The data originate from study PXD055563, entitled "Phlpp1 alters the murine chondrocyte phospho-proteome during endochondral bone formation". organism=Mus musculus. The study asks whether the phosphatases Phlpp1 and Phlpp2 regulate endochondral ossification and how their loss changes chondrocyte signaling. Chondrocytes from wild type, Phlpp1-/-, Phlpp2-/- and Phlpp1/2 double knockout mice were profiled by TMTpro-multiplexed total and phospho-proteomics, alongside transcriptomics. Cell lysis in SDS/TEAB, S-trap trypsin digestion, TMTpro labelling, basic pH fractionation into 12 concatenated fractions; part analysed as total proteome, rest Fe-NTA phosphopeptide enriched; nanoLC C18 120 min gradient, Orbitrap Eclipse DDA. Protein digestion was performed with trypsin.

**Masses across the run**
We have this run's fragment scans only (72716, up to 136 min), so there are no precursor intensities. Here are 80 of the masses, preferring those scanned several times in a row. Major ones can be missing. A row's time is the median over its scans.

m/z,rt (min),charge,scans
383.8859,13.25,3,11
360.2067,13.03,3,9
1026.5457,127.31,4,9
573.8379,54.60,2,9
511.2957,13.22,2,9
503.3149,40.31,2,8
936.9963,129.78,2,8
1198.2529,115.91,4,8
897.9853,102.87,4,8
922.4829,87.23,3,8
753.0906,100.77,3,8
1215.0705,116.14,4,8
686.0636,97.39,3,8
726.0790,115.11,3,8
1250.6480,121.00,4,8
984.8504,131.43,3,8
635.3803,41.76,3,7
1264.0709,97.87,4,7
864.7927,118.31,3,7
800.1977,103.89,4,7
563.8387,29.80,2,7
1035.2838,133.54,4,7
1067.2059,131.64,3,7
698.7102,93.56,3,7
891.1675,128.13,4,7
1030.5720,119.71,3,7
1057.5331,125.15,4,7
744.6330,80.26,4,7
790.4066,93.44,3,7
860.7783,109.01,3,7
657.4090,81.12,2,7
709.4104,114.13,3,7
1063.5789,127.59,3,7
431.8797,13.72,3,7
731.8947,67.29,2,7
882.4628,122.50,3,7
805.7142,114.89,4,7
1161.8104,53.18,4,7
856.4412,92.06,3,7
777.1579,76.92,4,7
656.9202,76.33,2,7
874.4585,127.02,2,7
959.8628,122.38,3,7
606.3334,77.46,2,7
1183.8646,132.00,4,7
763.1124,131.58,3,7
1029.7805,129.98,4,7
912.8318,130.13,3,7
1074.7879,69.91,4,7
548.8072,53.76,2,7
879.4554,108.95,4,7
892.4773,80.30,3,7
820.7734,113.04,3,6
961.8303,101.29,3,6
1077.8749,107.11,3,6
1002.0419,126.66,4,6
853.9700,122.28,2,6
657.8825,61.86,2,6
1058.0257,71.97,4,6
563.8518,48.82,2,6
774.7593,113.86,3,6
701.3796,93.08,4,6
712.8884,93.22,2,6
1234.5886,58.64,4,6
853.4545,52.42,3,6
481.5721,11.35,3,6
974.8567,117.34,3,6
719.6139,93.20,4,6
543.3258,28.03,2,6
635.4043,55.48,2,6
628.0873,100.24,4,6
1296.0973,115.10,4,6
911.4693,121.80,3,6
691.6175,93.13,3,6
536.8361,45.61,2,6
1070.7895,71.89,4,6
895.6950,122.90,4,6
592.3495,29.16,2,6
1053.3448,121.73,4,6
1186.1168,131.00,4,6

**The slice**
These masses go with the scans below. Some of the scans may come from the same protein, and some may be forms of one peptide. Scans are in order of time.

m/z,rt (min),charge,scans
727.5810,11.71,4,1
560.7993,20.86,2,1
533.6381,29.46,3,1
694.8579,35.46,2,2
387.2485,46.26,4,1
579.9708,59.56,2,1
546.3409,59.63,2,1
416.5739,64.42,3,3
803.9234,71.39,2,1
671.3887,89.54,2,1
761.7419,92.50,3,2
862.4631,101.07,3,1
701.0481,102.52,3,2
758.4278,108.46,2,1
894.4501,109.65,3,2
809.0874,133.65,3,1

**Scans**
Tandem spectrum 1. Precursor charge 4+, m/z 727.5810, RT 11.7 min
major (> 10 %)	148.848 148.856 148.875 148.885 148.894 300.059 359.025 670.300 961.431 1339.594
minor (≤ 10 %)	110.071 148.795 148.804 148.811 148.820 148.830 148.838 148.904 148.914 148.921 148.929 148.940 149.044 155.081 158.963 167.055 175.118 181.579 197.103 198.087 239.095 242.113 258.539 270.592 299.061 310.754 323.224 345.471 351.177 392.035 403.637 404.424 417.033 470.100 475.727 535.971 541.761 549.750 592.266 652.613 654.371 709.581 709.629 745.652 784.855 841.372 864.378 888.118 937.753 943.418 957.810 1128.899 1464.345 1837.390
Assignments: 175.118 -> y1 +R, 592.266 -> y6, 864.378 -> y9 +GSQ, 961.431 -> y10 +P, 549.750 -> y11²⁺ +H, 1339.594 -> y14 +PGS, 670.300 -> y14²⁺, 943.418 -> y10-H2O, 242.113 -> int PGS, 110.071 -> immonium H
Best candidate: [TMTpro]-PGSGSSSGSSNSGSQPGSHPGSQSGSGER (confidence 60%); else none of these (confidence 40%)

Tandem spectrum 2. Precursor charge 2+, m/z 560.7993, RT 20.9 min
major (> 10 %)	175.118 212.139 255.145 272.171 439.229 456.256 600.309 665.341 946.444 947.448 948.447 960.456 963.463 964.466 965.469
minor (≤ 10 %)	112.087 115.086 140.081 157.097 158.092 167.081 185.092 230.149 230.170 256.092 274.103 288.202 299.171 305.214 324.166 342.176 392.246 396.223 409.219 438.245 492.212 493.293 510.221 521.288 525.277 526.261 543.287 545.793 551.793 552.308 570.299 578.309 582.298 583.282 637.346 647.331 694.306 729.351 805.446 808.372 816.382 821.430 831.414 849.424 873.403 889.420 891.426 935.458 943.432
Assignments: 175.118 -> y1 +R, 272.171 -> y2 +P, 456.256 -> y4 +PS, 543.287 -> y5 +S, 600.309 -> y6 +G, 729.351 -> y7 +E, 392.246 -> b1 +[TMTpro]-S, 521.288 -> b2 +E, 578.309 -> b3 +G, 665.341 -> b4 +S, 849.424 -> b6 +PS, 158.092 -> y1-NH3, 255.145 -> y2-NH3, 342.176 -> y3-NH3, 438.245 -> y4-H2O, 439.229 -> y4-NH3, 525.277 -> y5-H2O, 526.261 -> y5-NH3, 582.298 -> y6-H2O, 583.282 -> y6-NH3, 647.331 -> b4-H2O, 831.414 -> b6-H2O, 493.293 -> a2, 637.346 -> a4, 821.430 -> a6, 551.793 -> parent-H2O²⁺, 256.092 -> int EGS-H2O, 274.103 -> int EGS, 112.087 -> immonium R-NH3, 305.214 -> cleaved tag
Best candidate: [TMTpro]-SEGSPSPR (confidence 99%)

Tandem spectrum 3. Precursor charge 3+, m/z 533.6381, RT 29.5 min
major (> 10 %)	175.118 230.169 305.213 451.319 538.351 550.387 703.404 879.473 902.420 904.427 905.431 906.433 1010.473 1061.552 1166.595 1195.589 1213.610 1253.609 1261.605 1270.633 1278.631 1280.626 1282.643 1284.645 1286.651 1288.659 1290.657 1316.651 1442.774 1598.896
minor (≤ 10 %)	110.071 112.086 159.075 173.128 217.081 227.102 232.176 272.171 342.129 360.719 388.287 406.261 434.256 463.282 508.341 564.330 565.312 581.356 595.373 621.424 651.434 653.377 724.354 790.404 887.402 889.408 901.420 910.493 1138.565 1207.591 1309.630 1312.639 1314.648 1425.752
Assignments: 451.319 -> y1 +K[TMTpro], 538.351 -> y2 +S, 653.377 -> y3 +D, 879.473 -> y5 +PE, 406.261 -> b1 +[TMTpro]-T, 463.282 -> b2 +G, 564.330 -> b3 +T, 360.719 -> b4²⁺ +R, 1061.552 -> b7 +PED, 703.404 -> b4-NH3, 1598.896 -> parent, 112.086 -> immonium R-NH3, 305.213 -> cleaved tag
Best candidate: [TMTpro]-TGTRPEDSK[TMTpro] (confidence 90%)

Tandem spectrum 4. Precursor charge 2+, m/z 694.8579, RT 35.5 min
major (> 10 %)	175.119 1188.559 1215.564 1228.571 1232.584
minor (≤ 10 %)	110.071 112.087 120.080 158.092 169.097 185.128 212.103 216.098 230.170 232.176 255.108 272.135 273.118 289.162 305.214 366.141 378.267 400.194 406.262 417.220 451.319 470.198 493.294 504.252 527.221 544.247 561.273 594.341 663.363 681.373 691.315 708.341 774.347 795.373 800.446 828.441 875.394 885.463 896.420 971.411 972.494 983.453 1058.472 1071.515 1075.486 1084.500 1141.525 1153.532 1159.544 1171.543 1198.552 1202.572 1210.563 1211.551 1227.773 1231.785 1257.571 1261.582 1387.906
Assignments: 175.119 -> y1 +R, 289.162 -> y2 +N, 417.220 -> y3 +Q, 504.252 -> y4 +S, 561.273 -> y5 +G, 708.341 -> y6 +F, 795.373 -> y7 +S, 896.420 -> y8 +T, 983.453 -> y9 +S, 406.262 -> b1 +[TMTpro]-T, 493.294 -> b2 +S, 594.341 -> b3 +T, 681.373 -> b4 +S, 828.441 -> b5 +F, 885.463 -> b6 +G, 972.494 -> b7 +S, 158.092 -> y1-NH3, 272.135 -> y2-NH3, 400.194 -> y3-NH3, 544.247 -> y5-NH3, 691.315 -> y6-NH3, 663.363 -> b4-H2O, 378.267 -> a1, 800.446 -> a5, 255.108 -> int GSQ-H2O, 273.118 -> int GSQ, 112.087 -> immonium R-NH3, 120.080 -> immonium F, 305.214 -> cleaved tag
Best candidate: [TMTpro]-TSTSFGSQNR (confidence 99%)

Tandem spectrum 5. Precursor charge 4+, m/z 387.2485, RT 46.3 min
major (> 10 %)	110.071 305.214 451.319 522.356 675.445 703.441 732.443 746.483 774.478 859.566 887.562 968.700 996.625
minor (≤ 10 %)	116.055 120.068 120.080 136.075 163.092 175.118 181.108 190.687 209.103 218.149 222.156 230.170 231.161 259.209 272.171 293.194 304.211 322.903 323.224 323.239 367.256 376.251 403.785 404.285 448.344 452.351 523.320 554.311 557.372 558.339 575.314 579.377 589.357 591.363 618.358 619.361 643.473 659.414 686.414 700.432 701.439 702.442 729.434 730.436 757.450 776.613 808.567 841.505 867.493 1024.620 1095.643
Assignments: 451.319 -> y1 +K[TMTpro], 522.356 -> y2 +A, 659.414 -> y3 +H, 272.171 -> y7⁴⁺, 231.161 -> b1²⁺ +[TMTpro]-R, 703.441 -> b3 +IE, 774.478 -> b4 +A, 887.562 -> b5 +L, 1024.620 -> b6 +H, 557.372 -> b2-NH3, 686.414 -> b3-NH3, 757.450 -> b4-NH3, 675.445 -> a3, 746.483 -> a4, 859.566 -> a5, 996.625 -> a6, 181.108 -> int HA-CO, 209.103 -> int HA, 110.071 -> immonium H, 305.214 -> cleaved tag
Best candidate: [TMTpro]-RIEALHAK[TMTpro] (confidence 99%)

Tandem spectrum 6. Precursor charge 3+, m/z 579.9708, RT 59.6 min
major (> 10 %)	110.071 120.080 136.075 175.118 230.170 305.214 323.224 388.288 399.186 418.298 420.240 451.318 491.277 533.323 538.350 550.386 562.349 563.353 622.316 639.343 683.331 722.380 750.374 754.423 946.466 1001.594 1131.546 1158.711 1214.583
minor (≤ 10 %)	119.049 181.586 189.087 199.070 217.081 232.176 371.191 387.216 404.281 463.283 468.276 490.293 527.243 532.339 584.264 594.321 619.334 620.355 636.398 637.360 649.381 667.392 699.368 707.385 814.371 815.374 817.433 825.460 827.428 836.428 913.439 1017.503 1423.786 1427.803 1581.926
Assignments: 451.318 -> y1 +K[TMTpro], 538.350 -> y2 +S, 667.392 -> y3 +E, 754.423 -> y4 +S, 825.460 -> y5 +A, 420.240 -> b1 +[TMTpro]-D, 491.277 -> b2 +A, 622.316 -> b3 +M, 750.374 -> b4 +Q, 913.439 -> b5 +Y, 649.381 -> y3-H2O, 463.283 -> a2, 594.321 -> a3, 722.380 -> a4, 189.087 -> int SE-CO, 199.070 -> int SE-H2O, 217.081 -> int SE, 136.075 -> immonium Y, 305.214 -> cleaved tag
Best candidate: [TMTpro]-DAMQYASESK[TMTpro] (confidence 99%)

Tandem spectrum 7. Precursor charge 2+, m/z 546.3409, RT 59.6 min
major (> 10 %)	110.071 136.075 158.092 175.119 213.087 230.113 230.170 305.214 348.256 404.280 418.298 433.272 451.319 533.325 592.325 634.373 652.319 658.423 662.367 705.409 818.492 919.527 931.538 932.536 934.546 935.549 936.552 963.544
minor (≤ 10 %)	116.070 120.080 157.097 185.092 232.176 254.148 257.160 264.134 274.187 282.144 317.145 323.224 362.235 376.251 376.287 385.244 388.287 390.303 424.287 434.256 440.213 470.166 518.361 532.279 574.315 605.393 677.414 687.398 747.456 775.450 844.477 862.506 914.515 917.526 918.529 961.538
Assignments: 175.119 -> y1 +R, 274.187 -> y2 +V, 658.423 -> y6, 434.256 -> b1 +[TMTpro]-E, 592.325 -> b3 +GT, 705.409 -> b4 +L, 818.492 -> b5 +I, 158.092 -> y1-NH3, 257.160 -> y2-NH3, 574.315 -> b3-H2O, 687.398 -> b4-H2O, 677.414 -> a4, 385.244 -> int GTLI, 305.214 -> cleaved tag
Best candidate: [TMTpro]-EGTLIVR (confidence 98%)

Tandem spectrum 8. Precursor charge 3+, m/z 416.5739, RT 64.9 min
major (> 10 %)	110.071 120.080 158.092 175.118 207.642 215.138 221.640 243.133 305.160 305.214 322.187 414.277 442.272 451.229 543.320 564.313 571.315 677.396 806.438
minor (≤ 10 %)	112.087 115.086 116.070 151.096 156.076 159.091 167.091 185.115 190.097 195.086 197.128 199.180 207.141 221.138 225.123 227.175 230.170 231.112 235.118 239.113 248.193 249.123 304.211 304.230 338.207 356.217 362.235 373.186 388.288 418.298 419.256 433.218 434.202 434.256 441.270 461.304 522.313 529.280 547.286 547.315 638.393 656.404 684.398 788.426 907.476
Assignments: 175.118 -> y1 +R, 322.187 -> y2 +F, 451.229 -> y3 +E, 564.313 -> y4 +I, 677.396 -> y5 +L, 806.438 -> y6 +E, 442.272 -> b1 +[TMTpro]-H, 221.640 -> b1²⁺, 571.315 -> b2 +E, 684.398 -> b3 +L, 158.092 -> y1-NH3, 305.160 -> y2-NH3, 433.218 -> y3-H2O, 434.202 -> y3-NH3, 547.286 -> y4-NH3, 788.426 -> y6-H2O, 414.277 -> a1, 543.320 -> a2, 656.404 -> a3, 199.180 -> int LI-CO, 215.138 -> int EL-CO, 225.123 -> int EL-H2O, 227.175 -> int LI, 243.133 -> int EL, 338.207 -> int ELI-H2O, 356.217 -> int ELI, 110.071 -> immonium H, 112.087 -> immonium R-NH3, 120.080 -> immonium F, 305.214 -> cleaved tag
Best candidate: [TMTpro]-HELIEFR (confidence 99%)

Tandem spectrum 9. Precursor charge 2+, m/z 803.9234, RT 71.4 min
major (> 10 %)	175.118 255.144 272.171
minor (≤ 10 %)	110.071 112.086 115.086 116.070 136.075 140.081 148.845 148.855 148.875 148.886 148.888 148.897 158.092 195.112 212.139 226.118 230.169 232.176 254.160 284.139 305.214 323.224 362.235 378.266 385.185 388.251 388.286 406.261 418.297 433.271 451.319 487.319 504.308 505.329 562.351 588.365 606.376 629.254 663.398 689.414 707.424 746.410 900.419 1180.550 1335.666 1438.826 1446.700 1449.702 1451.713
Assignments: 175.118 -> y1 +R, 272.171 -> y2 +P, 900.419 -> y7, 406.261 -> b1 +[TMTpro]-T, 505.329 -> b2 +V, 606.376 -> b3 +T, 707.424 -> b4 +T, 1335.666 -> b9, 158.092 -> y1-NH3, 254.160 -> y2-H2O, 255.144 -> y2-NH3, 487.319 -> b2-H2O, 588.365 -> b3-H2O, 689.414 -> b4-H2O, 378.266 -> a1, 284.139 -> int PW, 385.185 -> int TPW, 629.254 -> int PWTED, 112.086 -> immonium R-NH3, 305.214 -> cleaved tag
Best candidate: [TMTpro]-TVTTPWTEDPR (confidence 99%)

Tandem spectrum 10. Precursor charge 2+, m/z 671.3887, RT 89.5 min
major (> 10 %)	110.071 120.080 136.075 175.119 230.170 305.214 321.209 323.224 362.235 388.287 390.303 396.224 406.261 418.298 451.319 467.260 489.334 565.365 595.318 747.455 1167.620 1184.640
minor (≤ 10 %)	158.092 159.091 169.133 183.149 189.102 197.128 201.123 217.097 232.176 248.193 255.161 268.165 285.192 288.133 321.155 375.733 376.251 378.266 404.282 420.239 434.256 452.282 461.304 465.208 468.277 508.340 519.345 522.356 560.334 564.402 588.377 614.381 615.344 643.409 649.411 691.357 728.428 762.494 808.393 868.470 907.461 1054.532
Assignments: 175.119 -> y1 +R, 595.318 -> y5, 406.261 -> b1 +[TMTpro]-T, 519.345 -> b2 +L, 747.455 -> b4 +LD, 158.092 -> y1-NH3, 321.155 -> y2-NH3, 465.208 -> y4-NH3, 378.266 -> a1, 136.075 -> immonium Y, 305.214 -> cleaved tag
Best candidate: [TMTpro]-TLLDISGYR (confidence 98%)

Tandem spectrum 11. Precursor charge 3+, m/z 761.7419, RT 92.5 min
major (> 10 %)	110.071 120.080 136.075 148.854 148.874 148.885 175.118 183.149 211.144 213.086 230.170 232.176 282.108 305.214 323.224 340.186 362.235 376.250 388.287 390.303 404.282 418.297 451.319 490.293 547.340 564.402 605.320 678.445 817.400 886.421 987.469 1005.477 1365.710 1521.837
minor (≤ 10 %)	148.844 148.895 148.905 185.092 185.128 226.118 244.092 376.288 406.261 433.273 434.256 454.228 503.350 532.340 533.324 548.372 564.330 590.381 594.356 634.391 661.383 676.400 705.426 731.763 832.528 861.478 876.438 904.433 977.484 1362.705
Assignments: 451.319 -> y1 +K[TMTpro], 564.402 -> y2 +I, 678.445 -> y3 +N, 362.235 -> b1 +[TMTpro]-G, 490.293 -> b2 +Q, 605.320 -> b3 +D, 817.400 -> b5 +PD, 904.433 -> b6 +S, 1005.477 -> b7 +T, 886.421 -> b6-H2O, 987.469 -> b7-H2O, 876.438 -> a6, 977.484 -> a7, 340.186 -> int PLE, 454.228 -> int PLEN, 120.080 -> immonium F, 305.214 -> cleaved tag
Best candidate: [TMTpro]-GQDPDSTPLENFNIK[TMTpro] (confidence 99%)

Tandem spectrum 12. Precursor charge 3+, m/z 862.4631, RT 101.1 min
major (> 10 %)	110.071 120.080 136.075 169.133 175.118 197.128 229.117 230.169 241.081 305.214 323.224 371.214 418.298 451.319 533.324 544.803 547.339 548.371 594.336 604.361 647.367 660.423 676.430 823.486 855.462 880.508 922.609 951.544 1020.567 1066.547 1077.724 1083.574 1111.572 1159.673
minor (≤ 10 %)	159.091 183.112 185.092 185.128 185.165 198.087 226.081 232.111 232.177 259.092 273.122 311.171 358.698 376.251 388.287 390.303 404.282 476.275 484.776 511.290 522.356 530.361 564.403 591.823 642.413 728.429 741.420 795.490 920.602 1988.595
Assignments: 451.319 -> y1 +K[TMTpro], 548.371 -> y2 +P, 676.430 -> y4 +GA, 418.298 -> b1 +[TMTpro]-L, 547.339 -> b2 +E, 660.423 -> b3 +L, 823.486 -> b4 +Y, 880.508 -> b5 +G, 951.544 -> b6 +A, 1111.572 -> b7 +C[Carbamidomethyl], 530.361 -> y2-H2O, 642.413 -> b3-H2O, 390.303 -> a1, 795.490 -> a4, 1083.574 -> a7, 136.075 -> immonium Y, 305.214 -> cleaved tag
Best candidate: [TMTpro]-LELYGAC[Carbamidomethyl]VEEEGALAGAPK[TMTpro] (confidence 99%)

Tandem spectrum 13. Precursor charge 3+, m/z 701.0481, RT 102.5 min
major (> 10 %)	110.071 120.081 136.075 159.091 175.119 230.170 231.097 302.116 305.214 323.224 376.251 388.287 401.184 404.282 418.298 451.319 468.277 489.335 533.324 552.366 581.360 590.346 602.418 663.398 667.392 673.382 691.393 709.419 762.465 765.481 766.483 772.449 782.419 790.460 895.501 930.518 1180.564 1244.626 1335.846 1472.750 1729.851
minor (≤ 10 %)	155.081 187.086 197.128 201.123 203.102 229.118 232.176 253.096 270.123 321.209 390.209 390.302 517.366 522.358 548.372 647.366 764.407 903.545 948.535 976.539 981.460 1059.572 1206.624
Assignments: 451.319 -> y1 +K[TMTpro], 552.366 -> y2 +T, 667.392 -> y3 +D, 782.419 -> y4 +D, 895.501 -> y5 +I, 418.298 -> b1 +[TMTpro]-L, 533.324 -> b2 +D, 590.346 -> b3 +G, 691.393 -> b4 +T, 790.460 -> b5 +V, 976.539 -> b6 +W, 1206.624 -> b8 +TE, 764.407 -> y4-H2O, 673.382 -> b4-H2O, 772.449 -> b5-H2O, 1059.572 -> b7-H2O, 390.302 -> a1, 663.398 -> a4, 762.465 -> a5, 201.123 -> int TV, 203.102 -> int TE-CO, 229.118 -> int ID, 231.097 -> int TE, 159.091 -> immonium W, 305.214 -> cleaved tag
Best candidate: [TMTpro]-LDGTVWTEIDDTK[TMTpro] (confidence 99%)

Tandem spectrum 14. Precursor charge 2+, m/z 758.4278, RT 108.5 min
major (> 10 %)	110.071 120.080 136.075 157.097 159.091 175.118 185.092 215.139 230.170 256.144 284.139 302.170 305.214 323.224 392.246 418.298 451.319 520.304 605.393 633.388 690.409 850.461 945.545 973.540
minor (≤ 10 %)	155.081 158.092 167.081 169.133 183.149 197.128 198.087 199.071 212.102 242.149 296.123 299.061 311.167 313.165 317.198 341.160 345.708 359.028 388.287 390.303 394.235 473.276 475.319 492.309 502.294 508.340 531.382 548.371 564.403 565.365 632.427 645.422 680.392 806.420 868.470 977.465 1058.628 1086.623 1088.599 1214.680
Assignments: 215.139 -> y2 +PV, 302.170 -> y3 +S, 392.246 -> b1 +[TMTpro]-S, 520.304 -> b2 +Q, 633.388 -> b3 +L, 690.409 -> b4 +G, 973.540 -> b6 +PW, 1086.623 -> b7 +L, 1214.680 -> b8 +Q, 197.128 -> y2-H2O, 502.294 -> b2-H2O, 492.309 -> a2, 605.393 -> a3, 945.545 -> a6, 1058.628 -> a7, 155.081 -> int GP, 157.097 -> int SP-CO, 167.081 -> int SP-H2O, 185.092 -> int SP, 242.149 -> int QL, 256.144 -> int PW-CO, 284.139 -> int PW, 341.160 -> int GPW, 159.091 -> immonium W, 305.214 -> cleaved tag
Best candidate: [TMTpro]-SQLGPWLQSPV (confidence 99%)

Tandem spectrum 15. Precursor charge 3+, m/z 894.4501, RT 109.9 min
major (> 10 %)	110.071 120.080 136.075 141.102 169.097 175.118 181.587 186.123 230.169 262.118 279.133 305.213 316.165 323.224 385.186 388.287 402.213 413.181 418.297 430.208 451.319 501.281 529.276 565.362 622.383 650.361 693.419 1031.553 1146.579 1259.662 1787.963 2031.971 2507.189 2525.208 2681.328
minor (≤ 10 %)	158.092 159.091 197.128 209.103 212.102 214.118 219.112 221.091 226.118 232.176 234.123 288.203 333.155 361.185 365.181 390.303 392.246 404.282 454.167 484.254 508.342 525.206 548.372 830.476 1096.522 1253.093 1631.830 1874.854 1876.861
Assignments: no assignments
Best candidate: no reliable match

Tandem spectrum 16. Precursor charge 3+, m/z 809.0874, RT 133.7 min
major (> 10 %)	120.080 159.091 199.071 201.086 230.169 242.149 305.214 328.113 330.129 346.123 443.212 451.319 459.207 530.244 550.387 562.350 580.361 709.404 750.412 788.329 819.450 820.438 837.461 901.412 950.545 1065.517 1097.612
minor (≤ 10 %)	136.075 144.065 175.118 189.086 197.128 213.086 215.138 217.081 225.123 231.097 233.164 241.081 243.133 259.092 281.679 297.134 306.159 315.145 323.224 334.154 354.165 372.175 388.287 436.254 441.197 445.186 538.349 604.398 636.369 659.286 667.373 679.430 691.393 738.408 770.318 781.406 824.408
Assignments: 451.319 -> y1 +K[TMTpro], 580.361 -> y2 +E, 709.404 -> y3 +E, 837.461 -> y4 +Q, 950.545 -> y5 +L, 1097.612 -> y6 +F, 217.081 -> b2 +DT, 346.123 -> b3 +E, 459.207 -> b4 +L, 530.244 -> b5 +A, 659.286 -> b6 +E, 788.329 -> b7 +E, 901.412 -> b8 +L, 562.350 -> y2-H2O, 281.679 -> y2-H2O²⁺, 691.393 -> y3-H2O, 819.450 -> y4-H2O, 820.438 -> y4-NH3, 199.071 -> b2-H2O, 328.113 -> b3-H2O, 441.197 -> b4-H2O, 770.318 -> b7-H2O, 189.086 -> a2, 201.086 -> int AE, 213.086 -> int TE-H2O, 215.138 -> int EL-CO, 225.123 -> int EL-H2O, 231.097 -> int TE, 241.081 -> int EE-H2O, 242.149 -> int LQ, 243.133 -> int EL, 259.092 -> int EE, 306.159 -> int WF-CO, 315.145 -> int QW, 330.129 -> int AEE, 334.154 -> int WF, 354.165 -> int EEL-H2O, 372.175 -> int EEL, 443.212 -> int ELAE, 120.080 -> immonium F, 159.091 -> immonium W, 305.214 -> cleaved tag
Best candidate: DTELAEELLQWFLQEEK[TMTpro] (confidence 99%)

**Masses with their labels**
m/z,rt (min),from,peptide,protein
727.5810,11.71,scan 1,[TMTpro]-PGSGSSSGSSNSGSQPGSHPGSQSGSGER (uncertain),"non-specific serine/threonine protein kinase (Q6ZQ68), if the peptide is right"
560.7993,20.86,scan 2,[TMTpro]-SEGSPSPR,non-specific serine/threonine protein kinase (Q6ZQ68)
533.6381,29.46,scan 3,[TMTpro]-TGTRPEDSK[TMTpro],Nup58
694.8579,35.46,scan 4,[TMTpro]-TSTSFGSQNR,Samd4a
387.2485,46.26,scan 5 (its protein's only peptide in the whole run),[TMTpro]-RIEALHAK[TMTpro],Chmp7 (rests on one peptide)
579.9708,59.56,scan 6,[TMTpro]-DAMQYASESK[TMTpro],Cltc
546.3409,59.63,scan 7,[TMTpro]-EGTLIVR,non-specific serine/threonine protein kinase (Q6ZQ68) (or a close relative)
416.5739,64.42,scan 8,[TMTpro]-HELIEFR,Cltc
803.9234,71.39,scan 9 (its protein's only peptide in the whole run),[TMTpro]-TVTTPWTEDPR,Scml2 (rests on one peptide)
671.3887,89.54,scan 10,[TMTpro]-TLLDISGYR,Samd4a
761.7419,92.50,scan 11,[TMTpro]-GQDPDSTPLENFNIK[TMTpro],Daam1
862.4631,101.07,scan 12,[TMTpro]-LELYGAC[Carbamidomethyl]VEEEGALAGAPK[TMTpro],Rtkn
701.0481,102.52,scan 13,[TMTpro]-LDGTVWTEIDDTK[TMTpro],Daam1
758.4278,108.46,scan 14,[TMTpro]-SQLGPWLQSPV,Rtkn
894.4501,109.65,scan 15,not assigned,-
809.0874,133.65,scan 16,DTELAEELLQWFLQEEK[TMTpro],Cltc

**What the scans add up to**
- Scans 2 and 7: 2 peptides of non-specific serine/threonine protein kinase (mKIAA0687, Q6ZQ68). These scans cover residues 661-668 and 784-790 of its 1255 residues. 1 of the peptides could also come from a close relative. Scan 1 may belong here too.
- Scans 4 and 10: 2 peptides of Protein Smaug homolog 1 (Samd4a, Q8CBY1). These scans cover residues 154-163 and 553-561 of its 711 residues.
- Scans 6, 8 and 16: 3 peptides of Clathrin heavy chain 1 (Cltc, Q68FD5). These scans cover residues 1502-1508 and 1536-1562 of its 1675 residues.
- Scans 11 and 13: 2 peptides of Disheveled-associated activator of morphogenesis 1 (Daam1, Q8BPM0). These scans cover residues 419-433 and 623-635 of its 1077 residues.
- Scans 12 and 14: 2 peptides of Rhotekin (Rtkn, Q8C6B2). These scans cover residues 193-211 and 554-564 of its 564 residues.